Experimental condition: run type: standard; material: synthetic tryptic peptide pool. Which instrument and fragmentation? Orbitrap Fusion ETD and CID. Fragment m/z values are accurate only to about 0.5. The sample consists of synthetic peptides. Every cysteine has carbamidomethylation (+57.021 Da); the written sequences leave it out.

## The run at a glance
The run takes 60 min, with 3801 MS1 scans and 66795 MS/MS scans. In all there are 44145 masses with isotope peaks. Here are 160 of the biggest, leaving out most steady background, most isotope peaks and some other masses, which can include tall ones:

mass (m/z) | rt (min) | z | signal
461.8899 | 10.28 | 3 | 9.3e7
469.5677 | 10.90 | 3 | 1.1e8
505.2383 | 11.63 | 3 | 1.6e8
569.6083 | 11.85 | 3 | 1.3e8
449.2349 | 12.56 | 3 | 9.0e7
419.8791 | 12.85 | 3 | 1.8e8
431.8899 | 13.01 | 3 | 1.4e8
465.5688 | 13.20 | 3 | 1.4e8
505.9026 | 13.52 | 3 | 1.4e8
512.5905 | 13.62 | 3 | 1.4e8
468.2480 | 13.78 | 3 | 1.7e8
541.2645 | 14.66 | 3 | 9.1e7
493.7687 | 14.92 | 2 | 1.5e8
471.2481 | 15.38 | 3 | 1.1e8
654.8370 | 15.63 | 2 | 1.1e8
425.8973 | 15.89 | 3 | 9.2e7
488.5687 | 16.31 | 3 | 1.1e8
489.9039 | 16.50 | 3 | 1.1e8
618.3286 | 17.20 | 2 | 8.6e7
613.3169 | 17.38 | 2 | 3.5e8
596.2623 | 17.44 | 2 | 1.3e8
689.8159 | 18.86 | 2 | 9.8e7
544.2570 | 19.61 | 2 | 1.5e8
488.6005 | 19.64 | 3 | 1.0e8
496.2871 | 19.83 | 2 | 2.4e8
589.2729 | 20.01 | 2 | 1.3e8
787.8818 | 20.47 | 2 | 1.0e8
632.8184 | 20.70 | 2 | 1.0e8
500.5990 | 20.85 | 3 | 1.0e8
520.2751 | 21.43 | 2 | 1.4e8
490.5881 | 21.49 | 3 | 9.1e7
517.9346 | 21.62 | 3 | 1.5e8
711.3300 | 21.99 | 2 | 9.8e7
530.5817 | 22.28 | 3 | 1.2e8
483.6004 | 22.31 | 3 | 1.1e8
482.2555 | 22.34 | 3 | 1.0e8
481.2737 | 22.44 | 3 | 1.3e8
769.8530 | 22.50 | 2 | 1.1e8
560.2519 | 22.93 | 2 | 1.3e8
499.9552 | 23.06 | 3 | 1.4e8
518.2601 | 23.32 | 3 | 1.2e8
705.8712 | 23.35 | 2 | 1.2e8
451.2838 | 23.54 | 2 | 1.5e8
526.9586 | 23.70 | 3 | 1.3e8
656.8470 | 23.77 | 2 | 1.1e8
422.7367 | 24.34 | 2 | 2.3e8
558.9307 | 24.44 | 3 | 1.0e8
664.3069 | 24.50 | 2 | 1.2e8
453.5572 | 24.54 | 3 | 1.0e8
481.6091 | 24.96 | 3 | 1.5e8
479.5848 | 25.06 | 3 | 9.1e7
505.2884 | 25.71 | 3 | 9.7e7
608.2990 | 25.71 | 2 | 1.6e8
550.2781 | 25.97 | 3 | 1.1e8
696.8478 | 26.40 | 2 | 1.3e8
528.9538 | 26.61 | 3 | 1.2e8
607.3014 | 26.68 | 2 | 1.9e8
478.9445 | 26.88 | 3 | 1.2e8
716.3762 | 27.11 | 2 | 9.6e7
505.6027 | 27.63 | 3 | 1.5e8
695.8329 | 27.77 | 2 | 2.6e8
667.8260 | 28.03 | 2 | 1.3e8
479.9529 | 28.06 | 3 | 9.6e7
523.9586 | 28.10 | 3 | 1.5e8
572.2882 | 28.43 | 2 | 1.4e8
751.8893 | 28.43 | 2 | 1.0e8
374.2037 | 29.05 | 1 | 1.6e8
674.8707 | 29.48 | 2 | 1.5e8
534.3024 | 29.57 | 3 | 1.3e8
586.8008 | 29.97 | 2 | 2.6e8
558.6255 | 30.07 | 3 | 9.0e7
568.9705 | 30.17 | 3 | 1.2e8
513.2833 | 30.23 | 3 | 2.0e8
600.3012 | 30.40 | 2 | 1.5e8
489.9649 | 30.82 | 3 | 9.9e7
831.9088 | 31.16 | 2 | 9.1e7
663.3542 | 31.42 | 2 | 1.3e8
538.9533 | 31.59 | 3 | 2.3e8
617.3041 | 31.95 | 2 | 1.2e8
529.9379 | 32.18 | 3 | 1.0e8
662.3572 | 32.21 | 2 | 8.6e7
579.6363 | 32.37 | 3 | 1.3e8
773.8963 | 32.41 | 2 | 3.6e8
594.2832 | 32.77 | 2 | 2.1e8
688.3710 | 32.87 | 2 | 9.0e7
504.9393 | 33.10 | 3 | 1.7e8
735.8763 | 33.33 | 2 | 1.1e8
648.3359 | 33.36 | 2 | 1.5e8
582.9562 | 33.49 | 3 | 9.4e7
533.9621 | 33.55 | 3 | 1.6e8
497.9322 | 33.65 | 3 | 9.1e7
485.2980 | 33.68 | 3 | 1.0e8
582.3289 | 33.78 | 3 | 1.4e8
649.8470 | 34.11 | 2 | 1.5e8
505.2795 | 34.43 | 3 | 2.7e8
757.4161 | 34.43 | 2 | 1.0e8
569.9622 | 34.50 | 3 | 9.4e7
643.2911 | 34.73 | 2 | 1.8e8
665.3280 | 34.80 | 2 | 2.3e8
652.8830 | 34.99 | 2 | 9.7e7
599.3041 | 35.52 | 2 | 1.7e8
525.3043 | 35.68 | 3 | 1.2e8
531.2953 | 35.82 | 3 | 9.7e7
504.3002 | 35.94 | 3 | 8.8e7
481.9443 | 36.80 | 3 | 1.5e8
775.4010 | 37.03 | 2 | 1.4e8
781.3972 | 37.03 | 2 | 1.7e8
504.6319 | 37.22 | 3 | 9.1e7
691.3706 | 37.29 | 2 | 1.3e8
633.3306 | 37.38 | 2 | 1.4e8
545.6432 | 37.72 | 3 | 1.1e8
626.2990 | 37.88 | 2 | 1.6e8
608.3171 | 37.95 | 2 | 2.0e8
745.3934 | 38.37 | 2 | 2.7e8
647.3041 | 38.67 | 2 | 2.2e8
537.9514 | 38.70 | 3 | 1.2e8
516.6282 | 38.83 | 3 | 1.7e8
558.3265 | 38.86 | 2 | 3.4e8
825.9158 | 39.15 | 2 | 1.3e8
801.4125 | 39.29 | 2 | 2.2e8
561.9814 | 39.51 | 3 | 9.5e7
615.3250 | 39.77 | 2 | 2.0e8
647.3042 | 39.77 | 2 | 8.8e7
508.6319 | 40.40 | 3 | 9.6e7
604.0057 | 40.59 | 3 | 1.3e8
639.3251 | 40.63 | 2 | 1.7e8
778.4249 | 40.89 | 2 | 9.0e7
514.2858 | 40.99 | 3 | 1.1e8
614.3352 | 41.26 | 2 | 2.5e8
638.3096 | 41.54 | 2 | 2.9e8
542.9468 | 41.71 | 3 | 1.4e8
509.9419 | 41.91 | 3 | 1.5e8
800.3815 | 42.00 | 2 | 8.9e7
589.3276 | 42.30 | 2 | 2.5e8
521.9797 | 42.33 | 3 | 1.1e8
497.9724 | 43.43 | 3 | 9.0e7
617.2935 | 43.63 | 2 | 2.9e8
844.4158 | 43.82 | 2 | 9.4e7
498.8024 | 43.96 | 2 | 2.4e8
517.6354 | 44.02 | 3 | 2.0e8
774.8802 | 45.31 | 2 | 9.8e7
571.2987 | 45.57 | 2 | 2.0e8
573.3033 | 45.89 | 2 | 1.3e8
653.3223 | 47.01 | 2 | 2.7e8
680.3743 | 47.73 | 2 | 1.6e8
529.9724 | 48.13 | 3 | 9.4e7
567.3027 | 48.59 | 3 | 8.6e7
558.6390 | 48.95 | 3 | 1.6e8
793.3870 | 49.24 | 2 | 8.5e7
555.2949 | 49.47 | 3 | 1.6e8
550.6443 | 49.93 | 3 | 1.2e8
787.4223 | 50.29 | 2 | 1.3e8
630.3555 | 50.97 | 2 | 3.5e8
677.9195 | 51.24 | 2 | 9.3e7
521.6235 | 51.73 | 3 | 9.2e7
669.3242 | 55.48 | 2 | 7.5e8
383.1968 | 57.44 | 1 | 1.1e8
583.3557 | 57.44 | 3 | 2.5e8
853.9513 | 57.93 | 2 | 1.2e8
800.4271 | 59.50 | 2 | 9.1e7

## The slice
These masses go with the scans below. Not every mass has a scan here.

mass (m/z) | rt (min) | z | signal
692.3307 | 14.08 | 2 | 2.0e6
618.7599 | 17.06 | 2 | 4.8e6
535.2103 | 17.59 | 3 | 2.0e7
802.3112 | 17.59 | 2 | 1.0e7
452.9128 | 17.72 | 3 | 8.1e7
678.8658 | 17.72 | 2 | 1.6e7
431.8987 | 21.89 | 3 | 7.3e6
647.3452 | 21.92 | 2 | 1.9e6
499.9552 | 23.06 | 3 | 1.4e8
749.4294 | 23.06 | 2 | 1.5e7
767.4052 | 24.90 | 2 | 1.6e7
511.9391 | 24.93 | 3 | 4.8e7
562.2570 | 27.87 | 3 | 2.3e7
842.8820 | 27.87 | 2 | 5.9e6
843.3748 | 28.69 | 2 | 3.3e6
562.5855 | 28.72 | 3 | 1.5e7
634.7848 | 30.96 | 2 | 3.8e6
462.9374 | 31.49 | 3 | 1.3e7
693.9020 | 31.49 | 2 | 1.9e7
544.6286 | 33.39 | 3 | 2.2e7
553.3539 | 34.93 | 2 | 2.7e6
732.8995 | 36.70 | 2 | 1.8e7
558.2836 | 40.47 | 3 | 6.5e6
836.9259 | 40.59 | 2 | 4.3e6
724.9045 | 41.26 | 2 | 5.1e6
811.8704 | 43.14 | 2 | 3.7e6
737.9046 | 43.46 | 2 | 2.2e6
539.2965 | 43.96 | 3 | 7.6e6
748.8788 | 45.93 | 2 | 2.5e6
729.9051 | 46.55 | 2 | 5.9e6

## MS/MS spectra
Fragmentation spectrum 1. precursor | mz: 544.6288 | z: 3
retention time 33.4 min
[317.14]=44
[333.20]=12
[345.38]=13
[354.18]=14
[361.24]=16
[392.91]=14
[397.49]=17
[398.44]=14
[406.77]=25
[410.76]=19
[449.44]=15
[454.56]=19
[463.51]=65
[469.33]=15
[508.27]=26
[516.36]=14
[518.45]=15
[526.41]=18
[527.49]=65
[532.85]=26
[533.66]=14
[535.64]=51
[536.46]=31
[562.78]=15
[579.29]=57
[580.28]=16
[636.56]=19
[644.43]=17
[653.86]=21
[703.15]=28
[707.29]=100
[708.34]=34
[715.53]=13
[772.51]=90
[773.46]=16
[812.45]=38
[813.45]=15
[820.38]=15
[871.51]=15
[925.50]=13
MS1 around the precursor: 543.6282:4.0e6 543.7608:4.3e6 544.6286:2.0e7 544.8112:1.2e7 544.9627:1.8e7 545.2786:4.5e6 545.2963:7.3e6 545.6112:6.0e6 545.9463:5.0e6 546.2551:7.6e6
Candidate sequences:
1) VQNKAASLIQAM[+15.9949]WR [90%]
Peak identities: y5 707.29; b10^2+ 527.49; b9^2+ 463.51; y4 579.29; b8 812.45; y5 13C 708.34; y12^2+ 703.15; y3 508.27; b8^2+ 406.77; b12^2+ 636.56; y6^2+ 410.76; y4 13C 580.28; y2 361.24; b11^2+ 562.78; b8 13C 813.45; y6 820.38; b10-H2O^2+ 518.45; y5^2+ 354.18; b9 925.50

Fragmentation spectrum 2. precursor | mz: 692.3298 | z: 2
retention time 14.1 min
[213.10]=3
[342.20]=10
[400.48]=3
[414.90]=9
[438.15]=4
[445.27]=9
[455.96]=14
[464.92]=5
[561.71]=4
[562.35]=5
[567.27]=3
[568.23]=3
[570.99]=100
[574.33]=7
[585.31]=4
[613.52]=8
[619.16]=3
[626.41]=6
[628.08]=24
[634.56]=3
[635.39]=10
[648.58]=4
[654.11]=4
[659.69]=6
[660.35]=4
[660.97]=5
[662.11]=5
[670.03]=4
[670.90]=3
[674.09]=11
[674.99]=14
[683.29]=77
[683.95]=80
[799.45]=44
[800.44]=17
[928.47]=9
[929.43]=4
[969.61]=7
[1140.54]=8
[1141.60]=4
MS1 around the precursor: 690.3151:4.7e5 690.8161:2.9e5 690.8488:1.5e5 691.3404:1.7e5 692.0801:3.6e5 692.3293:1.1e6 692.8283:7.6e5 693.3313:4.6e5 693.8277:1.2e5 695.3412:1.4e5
Candidate sequences:
1) ENPDEPKEGVNR [99%]
Peak identities: y10^2+ 570.99; prec-H2O^2+ 683.29; y7 799.45; y11^2+ 628.08; y7 13C 800.44; y8-H2O^2+ 455.96; y8 928.47; y4 445.27; y10 1140.54; y5 574.33; y8^2+ 464.92; y8 13C 929.43; b4-H2O 438.15; y10 13C 1141.60; b5 585.31; b5-NH3 568.23; b5-H2O 567.27

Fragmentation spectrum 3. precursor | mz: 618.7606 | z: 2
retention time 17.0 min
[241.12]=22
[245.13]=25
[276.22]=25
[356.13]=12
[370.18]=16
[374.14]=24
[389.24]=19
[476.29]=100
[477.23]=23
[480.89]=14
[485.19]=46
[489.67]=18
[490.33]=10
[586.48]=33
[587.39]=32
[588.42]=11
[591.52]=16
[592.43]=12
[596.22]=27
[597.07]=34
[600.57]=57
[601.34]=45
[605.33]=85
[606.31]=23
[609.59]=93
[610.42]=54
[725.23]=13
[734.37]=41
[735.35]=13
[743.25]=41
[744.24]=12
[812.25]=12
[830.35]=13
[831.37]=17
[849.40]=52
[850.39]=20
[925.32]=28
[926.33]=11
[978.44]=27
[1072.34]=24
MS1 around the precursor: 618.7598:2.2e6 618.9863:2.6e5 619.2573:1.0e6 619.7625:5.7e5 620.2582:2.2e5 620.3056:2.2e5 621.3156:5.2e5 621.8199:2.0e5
Candidate sequences:
1) EEEDEESLEK [99%]
Peak identities: y4 476.29; prec-H2O^2+ 609.59; y5 605.33; y7 849.40; b4-H2O 485.19; y6 734.37; b6-H2O 743.25; y8 978.44; y2 276.22; b9-H2O 1072.34; y5 13C 606.31; y4 13C 477.23; b2-H2O 241.12; y7 13C 850.39; y3 389.24; y8^2+ 489.67; y7-H2O 831.37; b3-H2O 370.18; y8-H2O^2+ 480.89; y6 13C 735.35; b7-H2O 830.35; b6-H2O 13C 744.24

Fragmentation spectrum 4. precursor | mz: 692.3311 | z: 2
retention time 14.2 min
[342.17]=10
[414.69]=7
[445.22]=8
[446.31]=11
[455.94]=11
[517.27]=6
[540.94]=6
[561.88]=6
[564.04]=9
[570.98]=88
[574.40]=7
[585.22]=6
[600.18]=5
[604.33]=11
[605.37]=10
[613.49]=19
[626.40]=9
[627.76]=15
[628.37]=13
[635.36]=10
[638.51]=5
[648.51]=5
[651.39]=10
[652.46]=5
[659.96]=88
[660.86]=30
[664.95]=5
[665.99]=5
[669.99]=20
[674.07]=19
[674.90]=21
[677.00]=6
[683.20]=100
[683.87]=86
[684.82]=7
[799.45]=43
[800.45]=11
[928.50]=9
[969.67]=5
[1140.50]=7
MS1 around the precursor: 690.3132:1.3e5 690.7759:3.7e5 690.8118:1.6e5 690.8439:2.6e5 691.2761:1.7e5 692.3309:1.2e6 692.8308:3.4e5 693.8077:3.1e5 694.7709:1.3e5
Same precursor as scan 2 and at about the same time. Recurring here: that scan's b5, y4, y5, y7, y8, y10, y10^2+ and y11^2+.
Candidate sequences:
1) ENPDEPKEGVNR [99%]
Peak identities: prec-H2O^2+ 683.20; y10^2+ 570.98; y7 799.45; y11^2+ 627.76; b4 or y8-H2O^2+ 455.94; y7 13C 800.45; y8 928.50; y4 445.22; y5 574.40; y10 1140.50; y10-H2O^2+ 561.88; b5 585.22

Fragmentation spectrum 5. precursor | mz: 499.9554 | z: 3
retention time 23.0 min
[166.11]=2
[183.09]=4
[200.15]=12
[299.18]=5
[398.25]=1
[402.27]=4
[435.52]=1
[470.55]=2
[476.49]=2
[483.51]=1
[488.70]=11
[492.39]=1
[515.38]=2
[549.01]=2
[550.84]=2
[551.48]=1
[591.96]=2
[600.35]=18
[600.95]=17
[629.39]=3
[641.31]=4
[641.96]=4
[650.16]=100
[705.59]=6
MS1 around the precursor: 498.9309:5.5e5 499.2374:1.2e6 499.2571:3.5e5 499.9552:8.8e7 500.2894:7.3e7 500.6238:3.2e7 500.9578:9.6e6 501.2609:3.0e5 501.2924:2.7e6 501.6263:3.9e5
Candidate sequences:
1) AQVVKASGQNLNLR [90%]
Peak identities: y12^2+ 650.16; y11^2+ 600.35; b2 200.15; b3 299.18; y3 402.27; b2-NH3 183.09; y5 629.39; b11^2+ 549.01; y13^3+ 476.49; y4 515.38; b4 398.25

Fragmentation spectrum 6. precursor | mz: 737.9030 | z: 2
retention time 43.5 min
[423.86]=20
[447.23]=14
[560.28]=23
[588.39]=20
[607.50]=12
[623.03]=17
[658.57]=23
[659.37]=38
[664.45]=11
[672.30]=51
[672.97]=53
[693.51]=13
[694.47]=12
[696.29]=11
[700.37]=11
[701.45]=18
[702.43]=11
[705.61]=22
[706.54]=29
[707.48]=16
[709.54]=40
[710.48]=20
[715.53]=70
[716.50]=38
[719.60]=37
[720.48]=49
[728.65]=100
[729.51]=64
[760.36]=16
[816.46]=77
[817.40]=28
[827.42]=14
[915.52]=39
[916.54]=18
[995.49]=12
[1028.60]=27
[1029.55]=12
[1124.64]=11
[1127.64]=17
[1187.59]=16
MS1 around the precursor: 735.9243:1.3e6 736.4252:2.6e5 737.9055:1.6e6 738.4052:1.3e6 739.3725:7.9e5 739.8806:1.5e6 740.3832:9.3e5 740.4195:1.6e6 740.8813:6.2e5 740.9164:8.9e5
Candidate sequences:
1) M[+15.9949]AEVLVTGEQLRL [99%]
Peak identities: prec-H2O^2+ 728.65; y7 816.46; y6 715.53; b12^2+ 672.30; y8 915.52; y6 13C 716.50; b6 659.37; y9 1028.60; b5 560.28; y8 13C 916.54; y10 1127.64; b11 1187.59; b7 760.36; b4 447.23; y9 13C 1029.55; y12^2+ 664.45

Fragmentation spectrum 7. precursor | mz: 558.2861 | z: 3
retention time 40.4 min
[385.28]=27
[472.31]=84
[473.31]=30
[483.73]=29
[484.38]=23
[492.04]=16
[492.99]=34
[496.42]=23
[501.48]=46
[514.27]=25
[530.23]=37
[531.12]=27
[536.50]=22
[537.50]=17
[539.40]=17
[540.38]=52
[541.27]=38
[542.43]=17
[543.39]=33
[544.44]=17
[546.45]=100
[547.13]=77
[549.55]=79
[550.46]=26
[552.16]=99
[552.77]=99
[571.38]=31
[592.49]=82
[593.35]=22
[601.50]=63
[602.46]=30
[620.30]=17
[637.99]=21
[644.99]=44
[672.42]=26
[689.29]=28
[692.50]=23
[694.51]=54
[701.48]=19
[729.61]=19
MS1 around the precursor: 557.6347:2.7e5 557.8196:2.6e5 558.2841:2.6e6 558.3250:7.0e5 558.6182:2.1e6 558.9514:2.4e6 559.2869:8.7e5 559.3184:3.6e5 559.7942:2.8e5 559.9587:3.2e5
Candidate sequences:
1) RCWWPSGATVSLPR [65%]
2) none of these [35%]
Peak identities: y4 472.31; b10^2+ 601.50; b8^2+ 501.48; b11^2+ 644.99; y10^2+ 492.99; y5 571.38; y4 13C 473.31; b4 689.29; y3 385.28; y6 672.42; b12-H2O^2+ 692.50; b12^2+ 701.48

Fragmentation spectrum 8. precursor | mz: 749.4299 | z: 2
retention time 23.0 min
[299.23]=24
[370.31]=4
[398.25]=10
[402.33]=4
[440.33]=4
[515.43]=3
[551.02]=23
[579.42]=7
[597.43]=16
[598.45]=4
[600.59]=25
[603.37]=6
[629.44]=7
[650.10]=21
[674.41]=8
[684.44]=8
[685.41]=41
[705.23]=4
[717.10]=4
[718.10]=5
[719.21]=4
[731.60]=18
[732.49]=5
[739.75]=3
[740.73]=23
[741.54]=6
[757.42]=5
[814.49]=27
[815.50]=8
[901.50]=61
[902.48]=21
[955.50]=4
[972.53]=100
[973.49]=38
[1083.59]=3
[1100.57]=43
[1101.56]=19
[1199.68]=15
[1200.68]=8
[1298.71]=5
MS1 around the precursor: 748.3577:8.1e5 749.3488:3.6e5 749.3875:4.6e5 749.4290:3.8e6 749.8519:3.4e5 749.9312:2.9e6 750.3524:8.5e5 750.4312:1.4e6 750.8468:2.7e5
The same neutral mass as scan 5, at another charge and at about the same time. The peaks in common include that scan's b3, b4, y3, y4, y5, y11^2+ and y12^2+.
Candidate sequences:
1) AQVVKASGQNLNLR [99%]
Peak identities: y9 972.53; y8 901.50; y10 1100.57; y9 13C 973.49; y7 814.49; y11^2+ 600.59; b3 299.23; prec-H2O^2+ 740.73; y10^2+ 551.02; y8 13C 902.48; y12^2+ 650.10; y10 13C 1101.56; b6 597.43; y11 1199.68; b4 398.25; b7 684.44; y11 13C 1200.68; y7 13C 815.50; y5 629.44; b6-H2O 579.42; y12 1298.71; y6 757.42; a4 370.31; y3 402.33; b6 13C 598.45; y10-NH3 1083.59; y4 515.43

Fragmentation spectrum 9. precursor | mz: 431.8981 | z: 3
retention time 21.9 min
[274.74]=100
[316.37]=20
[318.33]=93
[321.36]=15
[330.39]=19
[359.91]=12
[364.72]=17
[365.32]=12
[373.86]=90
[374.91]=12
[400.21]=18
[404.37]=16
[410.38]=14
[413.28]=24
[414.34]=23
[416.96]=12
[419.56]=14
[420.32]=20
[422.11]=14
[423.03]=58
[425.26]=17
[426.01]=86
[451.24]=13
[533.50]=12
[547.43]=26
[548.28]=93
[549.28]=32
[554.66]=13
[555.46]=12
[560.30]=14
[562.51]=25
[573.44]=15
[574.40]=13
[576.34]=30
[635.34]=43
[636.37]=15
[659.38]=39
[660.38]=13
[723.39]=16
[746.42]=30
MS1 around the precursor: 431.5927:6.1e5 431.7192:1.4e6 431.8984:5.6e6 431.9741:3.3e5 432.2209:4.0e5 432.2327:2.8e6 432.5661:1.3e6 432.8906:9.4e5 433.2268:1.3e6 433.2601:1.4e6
Candidate sequences:
1) AVKSSSVSPFER [85%]
2) none of these [15%]
Peak identities: y4^2+ 274.74; y4 548.28; y5^2+ 318.33; b8^2+ 373.86; prec-H2O^3+ 426.01; y5 635.34; b7 659.38; y4 13C 549.28; b8 746.42; y10^2+ 562.51; b7^2+ 330.39; b7-H2O^2+ 321.36; y5 13C 636.37; b6 or b11^2+ 560.30; b7 13C 660.38; y3 451.24

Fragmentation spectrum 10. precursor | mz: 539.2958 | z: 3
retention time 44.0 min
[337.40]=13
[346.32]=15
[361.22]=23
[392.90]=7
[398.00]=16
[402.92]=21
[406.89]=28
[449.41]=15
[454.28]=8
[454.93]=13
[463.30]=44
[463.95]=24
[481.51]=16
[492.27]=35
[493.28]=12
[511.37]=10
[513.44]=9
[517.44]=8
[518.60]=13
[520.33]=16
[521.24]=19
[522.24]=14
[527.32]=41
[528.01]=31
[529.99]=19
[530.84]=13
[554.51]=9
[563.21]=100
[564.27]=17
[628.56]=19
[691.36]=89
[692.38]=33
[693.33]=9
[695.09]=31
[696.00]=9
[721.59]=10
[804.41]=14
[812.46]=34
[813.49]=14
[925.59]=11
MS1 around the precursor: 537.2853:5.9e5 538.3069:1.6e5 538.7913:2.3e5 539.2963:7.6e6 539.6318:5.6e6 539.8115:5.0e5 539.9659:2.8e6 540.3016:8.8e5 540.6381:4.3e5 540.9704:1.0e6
Relative to scan 1, this peptide measures about 16.00 Da lighter. Shared peaks include scan 1's b8, b8^2+, b9, b9^2+, b10^2+ and y2. Shifted by that mass, divided by the ion's charge: that scan's b12^2+ to 628.56, y3 to 492.27, y4 to 563.21, y5 to 691.36, y5^2+ to 346.32.
Candidate sequences:
1) VQNKAASLIQAMWR [99%]
Peak identities: y4 563.21; y5 691.36; b9^2+ 463.30; b10^2+ 527.32; y3 492.27; b8 812.46; y5 13C 692.38; y12^2+ 695.09; b8^2+ 406.89; y2 361.22; y6^2+ 402.92; b12^2+ 628.56; y4 13C 564.27; y5^2+ 346.32; b8 13C 813.49; y6 804.41; y3 13C 493.28; b9 925.59; b13^2+ 721.59; b9-H2O^2+ 454.28

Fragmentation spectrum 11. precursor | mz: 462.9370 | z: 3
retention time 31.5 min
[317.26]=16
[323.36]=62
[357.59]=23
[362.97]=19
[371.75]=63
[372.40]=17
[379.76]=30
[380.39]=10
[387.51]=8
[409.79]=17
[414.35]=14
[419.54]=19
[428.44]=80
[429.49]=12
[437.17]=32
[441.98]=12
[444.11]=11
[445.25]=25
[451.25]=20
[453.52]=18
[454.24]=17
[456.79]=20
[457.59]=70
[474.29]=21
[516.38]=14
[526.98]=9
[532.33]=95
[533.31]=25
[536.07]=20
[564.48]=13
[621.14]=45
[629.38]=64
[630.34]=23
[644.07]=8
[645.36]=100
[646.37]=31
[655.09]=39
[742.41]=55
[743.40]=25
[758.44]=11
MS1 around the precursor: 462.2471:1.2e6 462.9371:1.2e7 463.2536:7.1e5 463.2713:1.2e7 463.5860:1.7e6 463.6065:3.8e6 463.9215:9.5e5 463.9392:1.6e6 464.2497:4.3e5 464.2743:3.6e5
Candidate sequences:
1) VQSIQGELSKLGK [90%]
Peak identities: y6 645.36; y5 532.33; b8^2+ 428.44; b7^2+ 371.75; y6^2+ 323.36; b7 742.41; b12^2+ 621.14; y6 13C 646.37; y4 445.25; b7 13C 743.40; y5 13C 533.31; b10^2+ 536.07; y3 317.26; y11^3+ or y7^2+ 387.51

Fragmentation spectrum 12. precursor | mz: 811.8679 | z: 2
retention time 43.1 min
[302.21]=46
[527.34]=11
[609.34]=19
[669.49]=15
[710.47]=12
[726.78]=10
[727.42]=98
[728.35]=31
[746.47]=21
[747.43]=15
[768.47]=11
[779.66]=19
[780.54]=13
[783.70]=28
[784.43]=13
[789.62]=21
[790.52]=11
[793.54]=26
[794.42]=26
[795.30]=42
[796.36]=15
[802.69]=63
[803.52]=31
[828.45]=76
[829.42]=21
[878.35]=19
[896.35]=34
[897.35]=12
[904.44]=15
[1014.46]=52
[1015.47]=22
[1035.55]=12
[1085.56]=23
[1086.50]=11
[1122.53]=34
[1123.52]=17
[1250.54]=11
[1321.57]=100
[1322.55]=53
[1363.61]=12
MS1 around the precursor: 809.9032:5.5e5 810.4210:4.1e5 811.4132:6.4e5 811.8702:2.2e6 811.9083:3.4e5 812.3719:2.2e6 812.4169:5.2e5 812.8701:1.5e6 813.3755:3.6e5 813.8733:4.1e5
Candidate sequences:
1) MQDYAWTPKEAPW [99%]
Peak identities: b11 1321.57; y6 727.42; y7 828.45; prec-H2O^2+ 802.69; b11 13C 1322.55; y8 1014.46; y2 302.21; b6 795.30; b7 896.35; y6 13C 728.35; y9 1085.56; y8 13C 1015.47; y7 13C 829.42; y12^2+ 746.47; b7-H2O 878.35; b5 609.34; b6 13C 796.36; b7 13C 897.35; y11 1363.61; b10 1250.54; y9 13C 1086.50

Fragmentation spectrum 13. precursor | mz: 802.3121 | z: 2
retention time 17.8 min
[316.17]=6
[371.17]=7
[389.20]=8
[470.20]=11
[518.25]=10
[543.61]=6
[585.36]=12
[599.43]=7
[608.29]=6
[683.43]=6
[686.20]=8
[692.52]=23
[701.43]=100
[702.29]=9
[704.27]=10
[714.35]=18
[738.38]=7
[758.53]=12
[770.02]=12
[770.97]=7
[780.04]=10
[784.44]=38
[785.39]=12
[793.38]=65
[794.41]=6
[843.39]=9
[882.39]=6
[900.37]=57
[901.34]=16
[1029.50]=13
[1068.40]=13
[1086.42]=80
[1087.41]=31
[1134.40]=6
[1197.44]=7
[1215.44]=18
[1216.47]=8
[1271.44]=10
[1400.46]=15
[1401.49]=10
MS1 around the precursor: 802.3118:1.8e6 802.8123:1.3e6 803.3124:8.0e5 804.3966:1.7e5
Candidate sequences:
1) SDWEGEGEEDHEGK [99%]
Peak identities: y12^2+ 701.43; y10 1086.42; prec-H2O^2+ 793.38; y8 900.37; y10 13C 1087.41; y12-H2O^2+ 692.52; y6 714.35; y11 1215.44; y8 13C 901.34; b12 1400.46; y9 1029.50; y10-H2O 1068.40; y5 585.36; y4 470.20; b6 704.27; b11 1271.44; b4 518.25; y7 843.39; y11 13C 1216.47; b6-H2O 686.20; b3 389.20; b3-H2O 371.17; y11-H2O 1197.44; y11-H2O^2+ 599.43; y3-NH3 316.17; y8-H2O 882.39; y11^2+ 608.29; y10^2+ 543.61; b10 1134.40

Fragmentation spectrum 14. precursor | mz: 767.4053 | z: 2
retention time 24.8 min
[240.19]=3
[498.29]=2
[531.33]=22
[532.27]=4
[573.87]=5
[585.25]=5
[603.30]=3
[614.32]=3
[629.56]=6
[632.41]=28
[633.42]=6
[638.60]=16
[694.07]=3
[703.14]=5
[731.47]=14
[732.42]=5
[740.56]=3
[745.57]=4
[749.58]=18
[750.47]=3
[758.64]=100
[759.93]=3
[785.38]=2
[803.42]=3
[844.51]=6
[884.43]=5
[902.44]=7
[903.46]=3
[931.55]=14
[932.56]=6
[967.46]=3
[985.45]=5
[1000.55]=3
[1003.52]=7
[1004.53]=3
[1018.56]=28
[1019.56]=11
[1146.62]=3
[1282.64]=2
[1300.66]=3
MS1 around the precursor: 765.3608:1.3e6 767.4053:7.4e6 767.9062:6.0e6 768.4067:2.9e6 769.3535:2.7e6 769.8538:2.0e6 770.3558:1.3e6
Candidate sequences:
1) EEEKSSLVTPSISK [99%]
Peak identities: prec-H2O^2+ 758.64; y6 632.41; y10 1018.56; y5 531.33; y12^2+ 638.60; y7 731.47; y9 931.55; y10 13C 1019.56; b9 1003.52; b8 902.44; y6 13C 633.42; y8 844.51; y9 13C 932.56; b9-H2O 985.45; b8-H2O 884.43; y11^2+ 573.87; y13^2+ 703.14; b5-H2O 585.25; y7 13C 732.42; y5 13C 532.27; b9 13C 1004.53; y11 1146.62; b5 603.30; b12 1300.66; b7 803.42; b8 13C 903.46; y6-H2O 614.32; y10-H2O 1000.55; b4-H2O 498.29; b7-H2O 785.38; b12-H2O 1282.64

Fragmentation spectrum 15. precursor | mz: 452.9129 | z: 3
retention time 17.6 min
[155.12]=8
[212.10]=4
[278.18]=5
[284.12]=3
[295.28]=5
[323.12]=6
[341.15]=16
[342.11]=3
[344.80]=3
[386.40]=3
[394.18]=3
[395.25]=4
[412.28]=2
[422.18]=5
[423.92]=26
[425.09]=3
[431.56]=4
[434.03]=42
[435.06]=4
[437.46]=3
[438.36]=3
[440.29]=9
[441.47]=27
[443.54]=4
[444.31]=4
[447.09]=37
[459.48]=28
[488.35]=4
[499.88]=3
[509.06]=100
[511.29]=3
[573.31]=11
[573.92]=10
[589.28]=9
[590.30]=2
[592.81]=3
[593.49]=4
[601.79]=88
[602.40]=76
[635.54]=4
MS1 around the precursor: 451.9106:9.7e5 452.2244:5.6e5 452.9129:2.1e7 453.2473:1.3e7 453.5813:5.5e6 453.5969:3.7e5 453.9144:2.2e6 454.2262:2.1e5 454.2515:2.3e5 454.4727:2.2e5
Candidate sequences:
1) GPGEVAGTVTGQKR [99%]
Peak identities: y10^2+ 509.06; y12^2+ 601.79; y13^3+ 434.03; prec-H2O^3+ 447.09; y9^2+ 459.48; y8^2+ 423.92; b4 341.15; y11^2+ 573.31; b5 440.29; y5 589.28; b2 155.12; b4-H2O 323.12; b5-H2O 422.18; y4 488.35; b3 212.10; y7^2+ 395.25; b6 511.29; y5 13C 590.30

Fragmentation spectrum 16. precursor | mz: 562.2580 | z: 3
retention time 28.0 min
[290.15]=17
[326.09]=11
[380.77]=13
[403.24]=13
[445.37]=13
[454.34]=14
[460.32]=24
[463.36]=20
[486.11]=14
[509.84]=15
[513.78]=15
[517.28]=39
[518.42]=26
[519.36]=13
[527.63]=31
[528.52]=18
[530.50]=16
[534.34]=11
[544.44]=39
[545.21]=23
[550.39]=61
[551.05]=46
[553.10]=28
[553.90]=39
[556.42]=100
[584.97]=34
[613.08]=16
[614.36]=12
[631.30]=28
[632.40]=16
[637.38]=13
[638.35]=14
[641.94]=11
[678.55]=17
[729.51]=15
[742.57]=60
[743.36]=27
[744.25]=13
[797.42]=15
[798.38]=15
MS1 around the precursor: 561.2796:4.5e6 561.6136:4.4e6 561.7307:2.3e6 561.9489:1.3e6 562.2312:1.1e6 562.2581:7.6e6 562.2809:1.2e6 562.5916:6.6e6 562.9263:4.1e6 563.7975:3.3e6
Candidate sequences:
1) ERFFSEEENGGIDR [99%]
Peak identities: prec-H2O^3+ 556.42; y5 517.28; b9^2+ 584.97; b8^2+ 527.63; y10^2+ 553.10; y6 631.30; y4 460.32; b7^2+ 463.36; y2 290.15; y9^2+ 509.84; b7-H2O^2+ 454.34; y8^2+ 445.37; y7^2+ 380.77; y3 403.24; b11^2+ 641.94

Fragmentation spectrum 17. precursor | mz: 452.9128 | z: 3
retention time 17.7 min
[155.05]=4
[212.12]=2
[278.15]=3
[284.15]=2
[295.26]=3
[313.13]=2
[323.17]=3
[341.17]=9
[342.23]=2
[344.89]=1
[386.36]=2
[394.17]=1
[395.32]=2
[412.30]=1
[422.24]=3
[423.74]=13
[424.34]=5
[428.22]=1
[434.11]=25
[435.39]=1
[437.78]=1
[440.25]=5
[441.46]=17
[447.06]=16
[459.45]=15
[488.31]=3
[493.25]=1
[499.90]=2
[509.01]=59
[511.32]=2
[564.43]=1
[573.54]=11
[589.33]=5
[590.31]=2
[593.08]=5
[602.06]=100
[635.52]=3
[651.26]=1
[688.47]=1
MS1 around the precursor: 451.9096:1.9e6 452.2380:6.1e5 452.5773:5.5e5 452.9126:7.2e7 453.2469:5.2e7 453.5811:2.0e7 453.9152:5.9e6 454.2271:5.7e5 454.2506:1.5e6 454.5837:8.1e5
The same precursor as scan 15 and at about the same time. Recurring here: scan 15's y5, y7^2+, y8^2+, y9^2+, y10^2+, y11^2+, y12^2+ and y13^3+.
Candidate sequences:
1) GPGEVAGTVTGQKR [99%]
Peak identities: y12^2+ 602.06; y10^2+ 509.01; y13^3+ 434.11; prec-H2O^3+ 447.06; y9^2+ 459.45; y8^2+ 423.74; y11^2+ 573.54; b4 341.17; y5 589.33; b5 440.25; b2 155.05; b4-H2O 323.17; y4 488.31; b5-H2O 422.24; y5^2+ 295.26; b3 212.12; y7^2+ 395.32; y7-H2O^2+ 386.36; y5 13C 590.31

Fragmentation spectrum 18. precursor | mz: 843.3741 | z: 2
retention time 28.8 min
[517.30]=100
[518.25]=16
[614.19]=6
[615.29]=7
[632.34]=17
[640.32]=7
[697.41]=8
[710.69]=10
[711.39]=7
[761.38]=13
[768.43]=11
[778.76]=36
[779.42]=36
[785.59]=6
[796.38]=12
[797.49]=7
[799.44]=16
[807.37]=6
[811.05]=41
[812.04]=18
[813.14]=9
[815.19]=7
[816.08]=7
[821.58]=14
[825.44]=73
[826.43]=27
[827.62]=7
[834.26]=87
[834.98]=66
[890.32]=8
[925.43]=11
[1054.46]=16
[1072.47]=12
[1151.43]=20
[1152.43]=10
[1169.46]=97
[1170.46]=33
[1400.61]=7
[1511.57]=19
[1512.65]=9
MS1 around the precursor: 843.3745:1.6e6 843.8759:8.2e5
Candidate sequences:
1) ERFFSEEEN[+0.9840]GGIDR [99%]
Peak identities: y5 517.30; b9 1169.46; prec-H2O^2+ 834.26; y13^2+ 778.76; b9 13C 1170.46; b9-H2O 1151.43; b13 1511.57; y6 632.34; b8 1054.46; y5 13C 518.25; y7 761.38; b6 796.38; a6 768.43; b7 925.43; b13 13C 1512.65; y8 890.32; y12 1400.61; b6 13C 797.49; y6-NH3 615.29

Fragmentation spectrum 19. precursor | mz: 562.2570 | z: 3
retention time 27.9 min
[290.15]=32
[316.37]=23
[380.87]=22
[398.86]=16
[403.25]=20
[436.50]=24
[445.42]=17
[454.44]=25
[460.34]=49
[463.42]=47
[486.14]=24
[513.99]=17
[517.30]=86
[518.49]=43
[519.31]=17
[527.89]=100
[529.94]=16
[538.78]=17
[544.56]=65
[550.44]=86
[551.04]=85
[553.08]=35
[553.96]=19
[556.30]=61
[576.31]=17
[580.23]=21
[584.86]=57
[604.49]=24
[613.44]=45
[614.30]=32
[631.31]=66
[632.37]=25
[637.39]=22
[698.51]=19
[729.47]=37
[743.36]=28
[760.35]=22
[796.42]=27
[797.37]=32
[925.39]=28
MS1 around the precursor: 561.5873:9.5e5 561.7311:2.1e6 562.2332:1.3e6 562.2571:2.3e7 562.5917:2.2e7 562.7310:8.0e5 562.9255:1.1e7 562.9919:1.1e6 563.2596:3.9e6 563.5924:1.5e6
The same precursor as scan 16 and at about the same time. The peaks in common include scan 16's y2, y3, y4, y5, y6, y7^2+, y8^2+ and y10^2+.
Candidate sequences:
1) ERFFSEEENGGIDR [99%]
Peak identities: b8^2+ 527.89; y5 517.30; y6 631.31; prec-H2O^3+ 556.30; b9^2+ 584.86; y4 460.34; b7^2+ 463.42; b10^2+ 613.44; y10^2+ 553.08; y2 290.15; y7-NH3 743.36; b7 925.39; b6 796.42; y6 13C 632.37; b7-H2O^2+ 454.44; b10-H2O^2+ 604.49; y6^2+ 316.37; y7^2+ 380.87; y7 760.35; b4 580.23; y3 403.25; b12^2+ 698.51; y8^2+ 445.42; b6^2+ 398.86

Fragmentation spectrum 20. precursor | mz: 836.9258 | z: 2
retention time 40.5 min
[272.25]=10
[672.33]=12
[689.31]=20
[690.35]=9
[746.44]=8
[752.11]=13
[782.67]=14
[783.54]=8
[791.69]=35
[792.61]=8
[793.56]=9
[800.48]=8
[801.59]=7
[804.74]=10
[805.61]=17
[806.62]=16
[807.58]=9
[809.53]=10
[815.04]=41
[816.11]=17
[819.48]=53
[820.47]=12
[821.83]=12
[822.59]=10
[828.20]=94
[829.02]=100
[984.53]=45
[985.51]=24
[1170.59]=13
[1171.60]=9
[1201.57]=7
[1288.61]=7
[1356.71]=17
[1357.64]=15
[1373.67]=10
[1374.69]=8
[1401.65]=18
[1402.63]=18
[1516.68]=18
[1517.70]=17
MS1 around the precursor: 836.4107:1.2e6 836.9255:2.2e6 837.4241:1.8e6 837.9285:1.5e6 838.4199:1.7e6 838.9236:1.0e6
Candidate sequences:
1) RCWWPSGATVSLPR [99%]
Peak identities: prec-H2O^2+ 828.20; y10 984.53; y10 13C 985.51; b4 689.31; b12 13C 1402.63; y13 1516.68; b12 1401.65; y12 1356.71; y13 13C 1517.70; y12 13C 1357.64; y11 1170.59; y6 or b4-NH3 672.33; y2 272.25; a12 1373.67; b4 13C 690.35; y11 13C 1171.60; y8 800.48; b10 1201.57; b11 1288.61

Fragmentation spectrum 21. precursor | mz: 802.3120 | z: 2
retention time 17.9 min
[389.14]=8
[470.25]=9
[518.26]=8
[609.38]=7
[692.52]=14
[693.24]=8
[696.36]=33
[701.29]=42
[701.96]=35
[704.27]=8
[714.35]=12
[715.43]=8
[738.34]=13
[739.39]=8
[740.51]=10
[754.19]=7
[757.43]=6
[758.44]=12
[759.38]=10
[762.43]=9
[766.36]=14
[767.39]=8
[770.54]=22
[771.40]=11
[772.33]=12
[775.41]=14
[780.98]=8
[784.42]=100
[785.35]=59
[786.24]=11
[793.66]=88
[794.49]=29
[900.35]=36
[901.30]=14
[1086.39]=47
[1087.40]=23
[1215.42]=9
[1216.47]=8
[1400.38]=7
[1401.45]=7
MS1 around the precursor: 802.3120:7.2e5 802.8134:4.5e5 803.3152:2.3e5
Same precursor as scan 13 and at about the same time. Recurring here: scan 13's b6, b12, y4, y6, y8, y10, y11 and y12^2+.
Candidate sequences:
1) SDWEGEGEEDHEGK [99%]
Peak identities: prec-H2O^2+ 793.66; y10 1086.39; y12^2+ 701.29; y8 900.35; y6-H2O 696.36; y10 13C 1087.40; y8 13C 901.30; y6 714.35; y11 1215.42; y4 470.25; b4 518.26; b6 704.27; y11 13C 1216.47; b3 389.14; b12 1400.38

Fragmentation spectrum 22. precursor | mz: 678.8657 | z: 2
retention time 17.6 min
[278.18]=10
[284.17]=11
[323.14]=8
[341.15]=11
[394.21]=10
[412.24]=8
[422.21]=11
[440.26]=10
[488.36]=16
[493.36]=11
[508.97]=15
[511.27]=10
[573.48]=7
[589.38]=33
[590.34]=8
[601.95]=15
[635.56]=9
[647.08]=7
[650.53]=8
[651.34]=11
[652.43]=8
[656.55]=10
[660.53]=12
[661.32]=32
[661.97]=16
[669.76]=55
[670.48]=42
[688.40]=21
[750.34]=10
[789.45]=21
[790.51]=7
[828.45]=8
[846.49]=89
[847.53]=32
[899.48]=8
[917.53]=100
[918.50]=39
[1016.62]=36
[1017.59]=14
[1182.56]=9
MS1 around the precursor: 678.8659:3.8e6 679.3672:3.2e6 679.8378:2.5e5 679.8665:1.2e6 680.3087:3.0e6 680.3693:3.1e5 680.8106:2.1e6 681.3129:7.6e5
The same neutral mass as scan 15, at another charge and at about the same time. The peaks in common include that scan's b4, b5, b6, y4, y5, y10^2+, y11^2+ and y12^2+.
Candidate sequences:
1) GPGEVAGTVTGQKR [99%]
Peak identities: y9 917.53; y8 846.49; prec-H2O^2+ 669.76; y9 13C 918.50; y10 1016.62; y5 589.38; y8 13C 847.53; y7 789.45; y6 688.40; y4 488.36; y10^2+ 508.97; y12^2+ 601.95; y10 13C 1017.59; b8-H2O 651.34; b4 341.15; b5-H2O 422.21; b6-H2O 493.36; b5 440.26; b9-H2O 750.34; b6 511.27; b13 1182.56; a5 412.24; b4-H2O 323.14; y13^2+ 650.53; y9-H2O 899.48; y5 13C 590.34; y8-H2O 828.45; y11^2+ 573.48; y7 13C 790.51

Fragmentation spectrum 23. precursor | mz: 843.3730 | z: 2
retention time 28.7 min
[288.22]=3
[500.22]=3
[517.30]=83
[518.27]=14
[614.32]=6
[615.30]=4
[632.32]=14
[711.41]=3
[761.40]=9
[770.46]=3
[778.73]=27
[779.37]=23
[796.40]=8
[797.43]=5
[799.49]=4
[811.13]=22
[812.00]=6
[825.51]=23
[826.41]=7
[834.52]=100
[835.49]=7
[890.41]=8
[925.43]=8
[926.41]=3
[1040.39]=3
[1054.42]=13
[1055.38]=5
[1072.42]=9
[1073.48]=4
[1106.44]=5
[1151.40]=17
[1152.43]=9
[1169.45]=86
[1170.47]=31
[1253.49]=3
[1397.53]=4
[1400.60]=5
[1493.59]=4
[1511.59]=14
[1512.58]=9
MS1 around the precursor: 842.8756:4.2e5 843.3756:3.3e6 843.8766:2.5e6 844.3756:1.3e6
Same precursor as scan 18 and at about the same time. Shared peaks include that scan's b9, b13, y5, y6, y7, y8, y12 and y13^2+.
Candidate sequences:
1) ERFFSEEEN[+0.9840]GGIDR [99%]
Peak identities: prec-H2O^2+ 834.52; b9 1169.45; y5 517.30; b9 13C 1170.47; y13^2+ 778.73; b6-NH3 779.37; b9-H2O 1151.40; b13 1511.59; y5 13C 518.27; y6 632.32; b8 1054.42; y7 761.40; b13 13C 1512.58; b7 925.43; y8 890.41; b6 796.40; y6-H2O 614.32; b8 13C 1055.38; b6 13C 797.43; y10 1106.44; y12 1400.60; b13-H2O 1493.59; b7 13C 926.41; y5-NH3 500.22; y11 1253.49

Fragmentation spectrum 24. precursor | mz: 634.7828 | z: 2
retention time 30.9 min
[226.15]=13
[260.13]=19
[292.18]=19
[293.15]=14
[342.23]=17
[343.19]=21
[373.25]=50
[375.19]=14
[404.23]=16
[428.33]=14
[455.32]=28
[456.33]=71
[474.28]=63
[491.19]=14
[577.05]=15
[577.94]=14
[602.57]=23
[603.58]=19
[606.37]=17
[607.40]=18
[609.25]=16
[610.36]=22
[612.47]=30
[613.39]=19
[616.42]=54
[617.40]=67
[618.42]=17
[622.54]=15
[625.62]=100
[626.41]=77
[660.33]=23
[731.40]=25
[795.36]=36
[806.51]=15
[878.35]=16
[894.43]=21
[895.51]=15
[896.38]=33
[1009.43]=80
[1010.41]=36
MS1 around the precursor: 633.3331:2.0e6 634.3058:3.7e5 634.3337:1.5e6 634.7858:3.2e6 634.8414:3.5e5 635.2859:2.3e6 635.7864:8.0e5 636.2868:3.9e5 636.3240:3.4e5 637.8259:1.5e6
Compared with scan 12, the neutral mass is about 354.17 Da lighter. Recurring here: that scan's b5, b6 and b7. Moved by the same mass: scan 12's y6 to 373.25 (y3 here), y7 to 474.28 (y4 here), y8 to 660.33 (y5 here), y9 to 731.40 (y6 here), y11 to 1009.43 (y8 here).
Candidate sequences:
1) MQDYAWTPKE [99%]
Peak identities: prec-H2O^2+ 625.62; y8 1009.43; y4 474.28; y3 373.25; b6 795.36; y8 13C 1010.41; b7 896.38; y6 731.40; y5 660.33; y7 894.43; b2 260.13; b7-H2O 878.35; b5 609.25; y7 13C 895.51; b3 375.19

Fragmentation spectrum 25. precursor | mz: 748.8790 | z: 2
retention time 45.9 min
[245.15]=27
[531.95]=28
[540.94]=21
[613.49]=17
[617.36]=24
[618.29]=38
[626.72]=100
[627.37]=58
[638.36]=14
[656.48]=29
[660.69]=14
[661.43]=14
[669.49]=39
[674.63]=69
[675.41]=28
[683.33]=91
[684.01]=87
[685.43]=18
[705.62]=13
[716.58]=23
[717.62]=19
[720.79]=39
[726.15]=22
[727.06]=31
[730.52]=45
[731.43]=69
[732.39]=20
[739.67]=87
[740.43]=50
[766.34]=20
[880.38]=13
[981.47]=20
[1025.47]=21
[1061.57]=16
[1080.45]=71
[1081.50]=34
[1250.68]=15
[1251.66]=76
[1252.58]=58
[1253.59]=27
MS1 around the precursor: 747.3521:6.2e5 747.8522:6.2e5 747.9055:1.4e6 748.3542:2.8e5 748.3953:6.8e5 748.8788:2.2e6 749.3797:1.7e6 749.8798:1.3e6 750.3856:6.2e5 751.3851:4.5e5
Candidate sequences:
1) RGNFYQNTVGDLL [99%]
Peak identities: b11^2+ 626.72; b12^2+ 683.33; prec-H2O^2+ 739.67; b9 1080.45; y7 731.43; b9 13C 1081.50; y2 245.15; y6 617.36; b9^2+ 540.94; b6 766.34; b8 981.47; y7 13C 732.39; b5 638.36; b7 880.38

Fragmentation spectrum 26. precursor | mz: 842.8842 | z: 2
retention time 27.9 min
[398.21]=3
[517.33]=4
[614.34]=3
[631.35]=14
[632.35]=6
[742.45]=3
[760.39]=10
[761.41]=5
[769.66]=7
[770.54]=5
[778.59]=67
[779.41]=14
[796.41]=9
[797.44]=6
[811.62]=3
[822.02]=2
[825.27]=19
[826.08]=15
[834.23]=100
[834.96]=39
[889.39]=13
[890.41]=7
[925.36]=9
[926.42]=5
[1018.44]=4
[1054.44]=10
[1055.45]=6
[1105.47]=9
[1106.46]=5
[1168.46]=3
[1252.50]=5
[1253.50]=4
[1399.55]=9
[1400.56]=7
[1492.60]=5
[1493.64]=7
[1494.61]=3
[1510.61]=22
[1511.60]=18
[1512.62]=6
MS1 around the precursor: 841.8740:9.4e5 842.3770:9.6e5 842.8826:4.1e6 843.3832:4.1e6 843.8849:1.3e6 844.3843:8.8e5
The same neutral mass as scan 19, at another charge and at about the same time. The peaks in common include scan 19's b6, b7, y5, y6 and y7.
Candidate sequences:
1) ERFFSEEENGGIDR [99%]
Peak identities: prec-H2O^2+ 834.23; y13^2+ 778.59; b13 1510.61; b13 13C 1511.60; y6 631.35; y8 889.39; y7 760.39; b8 1054.44; b6 796.41; b7 925.36; y12 1399.55; y10 1105.47; y12 13C 1400.56; b13-NH3 1493.64; y8 13C 890.41; b8 13C 1055.45; y6 13C 632.35; b6 13C 797.44; y10 13C 1106.46; y11 1252.50; b13-H2O 1492.60; y7 13C 761.41; b7 13C 926.42; y5 517.33; y9 1018.44; y11 13C 1253.50; y6-NH3 614.34; b9 1168.46; b13-NH3 13C 1494.61; y7-H2O 742.45

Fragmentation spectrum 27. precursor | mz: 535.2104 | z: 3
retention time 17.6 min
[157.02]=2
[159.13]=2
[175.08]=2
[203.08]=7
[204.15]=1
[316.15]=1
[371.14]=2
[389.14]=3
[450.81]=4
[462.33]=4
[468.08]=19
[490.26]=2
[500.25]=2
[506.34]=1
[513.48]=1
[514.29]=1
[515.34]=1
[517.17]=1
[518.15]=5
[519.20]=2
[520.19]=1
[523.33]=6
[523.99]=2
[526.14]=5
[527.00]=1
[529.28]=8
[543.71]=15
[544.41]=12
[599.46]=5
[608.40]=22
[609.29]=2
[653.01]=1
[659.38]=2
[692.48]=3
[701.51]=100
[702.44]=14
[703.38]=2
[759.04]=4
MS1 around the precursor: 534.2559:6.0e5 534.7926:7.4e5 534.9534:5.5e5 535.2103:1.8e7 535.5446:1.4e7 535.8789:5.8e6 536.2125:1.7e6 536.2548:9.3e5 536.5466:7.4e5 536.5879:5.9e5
The same neutral mass as scan 21, in a different charge state and at about the same time. Recurring here: scan 21's b3, b4 and y12^2+.
Candidate sequences:
1) SDWEGEGEEDHEGK [99%]
Peak identities: y12^2+ 701.51; y11^2+ 608.40; y12^3+ 468.08; y10^2+ 543.71; prec-H2O^3+ 529.28; b2 203.08; b4 518.15; y11-H2O^2+ 599.46; y13^2+ 759.04; y8^2+ 450.81; b3 389.14; b3-H2O 371.14; b4 13C 519.20

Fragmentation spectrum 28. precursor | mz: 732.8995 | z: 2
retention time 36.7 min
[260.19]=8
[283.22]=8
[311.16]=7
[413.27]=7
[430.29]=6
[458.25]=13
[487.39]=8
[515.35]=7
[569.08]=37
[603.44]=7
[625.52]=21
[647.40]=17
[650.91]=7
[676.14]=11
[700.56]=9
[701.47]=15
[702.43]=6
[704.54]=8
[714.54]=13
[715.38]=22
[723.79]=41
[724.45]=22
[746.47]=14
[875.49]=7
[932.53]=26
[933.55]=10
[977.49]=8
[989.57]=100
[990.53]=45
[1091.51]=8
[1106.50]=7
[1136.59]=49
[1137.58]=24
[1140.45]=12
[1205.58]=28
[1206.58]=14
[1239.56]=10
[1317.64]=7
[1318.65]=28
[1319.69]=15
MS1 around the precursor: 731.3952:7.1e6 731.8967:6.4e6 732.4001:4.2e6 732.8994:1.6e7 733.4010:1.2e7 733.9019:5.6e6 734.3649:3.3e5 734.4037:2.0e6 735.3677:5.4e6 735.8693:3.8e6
Candidate sequences:
1) GGTLFGGEVCKVIK [99%]
Peak identities: y9 989.57; y10 1136.59; y9 13C 990.53; prec-H2O^2+ 723.79; y10^2+ 569.08; b13 1318.65; b12 1205.58; y8 932.53; y10 13C 1137.58; y11^2+ 625.52; y5 647.40; b13 13C 1319.69; b8-H2O 701.47; b12 13C 1206.58; y6 746.47; b5-H2O 458.25; y12^2+ 676.14; y8 13C 933.55; y4 487.39; y2 260.19; y13^2+ 704.54; y7 875.49; b4-H2O 311.16; b13-H2O^2+ 650.91; b6-H2O 515.35; b12^2+ 603.44; b11 1106.50; b8-H2O 13C 702.43

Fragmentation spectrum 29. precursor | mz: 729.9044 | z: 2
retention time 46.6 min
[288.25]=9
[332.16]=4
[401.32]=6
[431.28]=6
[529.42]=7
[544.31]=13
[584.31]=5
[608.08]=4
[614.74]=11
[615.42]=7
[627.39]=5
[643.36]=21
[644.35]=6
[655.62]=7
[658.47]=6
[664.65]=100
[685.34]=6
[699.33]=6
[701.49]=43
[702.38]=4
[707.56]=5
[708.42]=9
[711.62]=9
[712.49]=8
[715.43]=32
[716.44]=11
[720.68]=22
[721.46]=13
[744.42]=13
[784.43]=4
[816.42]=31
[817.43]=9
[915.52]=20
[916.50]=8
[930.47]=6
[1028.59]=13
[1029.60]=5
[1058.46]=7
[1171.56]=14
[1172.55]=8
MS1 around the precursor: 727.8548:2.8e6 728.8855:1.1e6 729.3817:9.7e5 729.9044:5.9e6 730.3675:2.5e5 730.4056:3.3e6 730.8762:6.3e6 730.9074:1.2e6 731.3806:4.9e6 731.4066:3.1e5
Compared with scan 6, the neutral mass is about 16.00 Da lighter. Shared peaks include that scan's y6, y7, y8 and y9. Shifted by that mass: that scan's b4 to 431.28, b5 to 544.31, b6 to 643.36, b7 to 744.42, b11 to 1171.56.
Candidate sequences:
1) MAEVLVTGEQLRL [99%]
Peak identities: y12^2+ or b12^2+ 664.65; y6 715.43; y7 816.42; prec-H2O^2+ 720.68; b6 643.36; y8 915.52; b11 1171.56; b5 544.31; y9 1028.59; b7 744.42; y6 13C 716.44; y2 288.25; y7 13C 817.43; b11 13C 1172.55; y8 13C 916.50; a6 615.42; b10 1058.46; y4 529.42; y5 658.47; b4 431.28; b6 13C 644.35; y3 401.32; b9 930.47; y9 13C 1029.60; b8-NH3 784.43; b3 332.16

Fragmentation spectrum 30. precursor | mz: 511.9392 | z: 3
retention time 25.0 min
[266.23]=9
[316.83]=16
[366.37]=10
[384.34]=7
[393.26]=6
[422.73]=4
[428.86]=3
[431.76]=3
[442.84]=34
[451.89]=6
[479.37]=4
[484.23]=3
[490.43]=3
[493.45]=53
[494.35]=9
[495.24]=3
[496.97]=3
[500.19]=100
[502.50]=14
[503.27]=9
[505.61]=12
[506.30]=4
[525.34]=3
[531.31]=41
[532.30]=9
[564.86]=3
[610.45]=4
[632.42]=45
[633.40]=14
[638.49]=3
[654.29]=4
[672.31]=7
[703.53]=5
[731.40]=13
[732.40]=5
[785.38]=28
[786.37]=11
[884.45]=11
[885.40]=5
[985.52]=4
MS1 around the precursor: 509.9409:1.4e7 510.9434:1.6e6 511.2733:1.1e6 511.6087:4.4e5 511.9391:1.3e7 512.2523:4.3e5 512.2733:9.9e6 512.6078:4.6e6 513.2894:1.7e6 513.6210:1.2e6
The same neutral mass as scan 14, at another charge and at about the same time. The peaks in common include that scan's y5, y6, y7 and y12^2+.
Candidate sequences:
1) EEEKSSLVTPSISK [90%]
Peak identities: b9-H2O^2+ 493.45; y6 632.42; y5 531.31; b8-H2O^2+ 442.84; b7-H2O 785.38; y6^2+ 316.83; y6 13C 633.40; b9^2+ 502.50; y7 731.40; b7-H2O 13C 786.37; b8-H2O 884.45; y7^2+ 366.37; y5 13C 532.30; y5^2+ 266.23; b6-H2O 672.31; b7-H2O^2+ 393.26; b8^2+ 451.89; y7 13C 732.40; b9-H2O 985.52; y8^2+ 422.73; y12^2+ 638.49; y11-H2O^2+ 564.86

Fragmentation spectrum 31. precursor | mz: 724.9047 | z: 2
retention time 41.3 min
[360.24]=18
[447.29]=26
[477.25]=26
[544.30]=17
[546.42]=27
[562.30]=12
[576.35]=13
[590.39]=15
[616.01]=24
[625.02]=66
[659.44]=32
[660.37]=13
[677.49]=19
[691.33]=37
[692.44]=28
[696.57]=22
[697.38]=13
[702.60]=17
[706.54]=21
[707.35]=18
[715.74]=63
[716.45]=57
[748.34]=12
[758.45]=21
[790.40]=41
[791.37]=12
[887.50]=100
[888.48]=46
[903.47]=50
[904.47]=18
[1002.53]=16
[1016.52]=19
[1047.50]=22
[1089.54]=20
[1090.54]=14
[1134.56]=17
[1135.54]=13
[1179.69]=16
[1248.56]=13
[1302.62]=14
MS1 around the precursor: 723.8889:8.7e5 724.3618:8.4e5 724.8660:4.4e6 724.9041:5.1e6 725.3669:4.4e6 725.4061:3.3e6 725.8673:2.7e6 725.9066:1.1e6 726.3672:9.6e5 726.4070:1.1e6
Candidate sequences:
1) VAVYIIVDESNVK [99%]
Peak identities: prec-H2O^2+ 715.74; y8 903.47; y7 790.40; y6 691.33; b6 659.44; b5 546.42; y4 447.29; b7 758.45; b10 1089.54; y9 1016.52; y8 13C 904.47; y3 360.24; b9 1002.53; y10 1179.69; y10^2+ 590.39; b12 1302.62; b10 13C 1090.54; b6 13C 660.37; y5 576.35; y7 13C 791.37

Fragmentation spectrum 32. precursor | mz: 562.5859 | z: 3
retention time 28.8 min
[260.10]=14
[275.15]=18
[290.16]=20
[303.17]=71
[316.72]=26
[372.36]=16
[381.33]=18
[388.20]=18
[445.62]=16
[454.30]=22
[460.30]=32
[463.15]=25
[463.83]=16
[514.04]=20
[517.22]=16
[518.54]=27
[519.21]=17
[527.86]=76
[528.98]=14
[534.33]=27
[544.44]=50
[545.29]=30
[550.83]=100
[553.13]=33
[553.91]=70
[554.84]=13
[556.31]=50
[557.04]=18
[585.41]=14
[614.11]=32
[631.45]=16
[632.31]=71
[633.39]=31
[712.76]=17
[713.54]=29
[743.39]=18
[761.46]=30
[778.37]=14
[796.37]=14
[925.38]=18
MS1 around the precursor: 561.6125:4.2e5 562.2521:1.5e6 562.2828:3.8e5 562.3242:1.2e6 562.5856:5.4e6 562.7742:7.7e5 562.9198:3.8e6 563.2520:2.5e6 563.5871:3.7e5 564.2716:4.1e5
Same neutral mass as scan 18, at another charge and at about the same time. The peaks in common include that scan's b6, b7, y5, y6 and y7.
Candidate sequences:
1) ERFFSEEEN[+0.9840]GGIDR [98%]
Peak identities: b8^2+ 527.86; y6 632.31; y10^2+ 553.91; b10^2+ 614.11; y4 460.30; y6 13C 633.39; y7 761.46; y6^2+ 316.72; b7^2+ 463.15; b7-H2O^2+ 454.30; y2 290.16; b7 925.38; y7-H2O 743.39; y7^2+ 381.33; y5 517.22; y7-H2O^2+ 372.36; y8^2+ 445.62; b9^2+ 585.41; b6-H2O 778.37; b6 796.37

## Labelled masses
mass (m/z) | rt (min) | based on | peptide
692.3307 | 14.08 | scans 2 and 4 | ENPDEPKEGVNR
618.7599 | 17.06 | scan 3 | EEEDEESLEK
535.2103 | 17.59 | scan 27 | SDWEGEGEEDHEGK
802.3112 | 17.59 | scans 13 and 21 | SDWEGEGEEDHEGK
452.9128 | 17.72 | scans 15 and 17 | GPGEVAGTVTGQKR
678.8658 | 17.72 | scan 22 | GPGEVAGTVTGQKR
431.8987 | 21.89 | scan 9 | AVKSSSVSPFER
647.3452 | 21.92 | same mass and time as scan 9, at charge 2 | AVKSSSVSPFER
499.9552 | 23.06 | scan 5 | AQVVKASGQNLNLR
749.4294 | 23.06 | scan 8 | AQVVKASGQNLNLR
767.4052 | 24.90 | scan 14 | EEEKSSLVTPSISK
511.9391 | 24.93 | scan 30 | EEEKSSLVTPSISK
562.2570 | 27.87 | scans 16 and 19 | ERFFSEEENGGIDR
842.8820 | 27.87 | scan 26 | ERFFSEEENGGIDR
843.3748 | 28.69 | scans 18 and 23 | ERFFSEEEN[+0.9840]GGIDR
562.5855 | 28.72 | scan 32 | ERFFSEEEN[+0.9840]GGIDR
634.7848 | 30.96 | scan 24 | MQDYAWTPKE
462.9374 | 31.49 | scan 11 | VQSIQGELSKLGK
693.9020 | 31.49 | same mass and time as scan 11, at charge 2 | VQSIQGELSKLGK
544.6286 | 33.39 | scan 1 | VQNKAASLIQAM[+15.9949]WR
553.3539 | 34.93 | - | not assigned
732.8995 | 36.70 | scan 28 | GGTLFGGEVCKVIK
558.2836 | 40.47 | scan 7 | RCWWPSGATVSLPR (uncertain)
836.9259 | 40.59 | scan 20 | RCWWPSGATVSLPR
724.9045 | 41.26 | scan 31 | VAVYIIVDESNVK
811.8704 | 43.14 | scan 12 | MQDYAWTPKEAPW
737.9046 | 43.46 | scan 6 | M[+15.9949]AEVLVTGEQLRL
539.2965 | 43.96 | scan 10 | VQNKAASLIQAMWR
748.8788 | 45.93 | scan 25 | RGNFYQNTVGDLL
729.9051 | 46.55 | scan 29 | MAEVLVTGEQLRL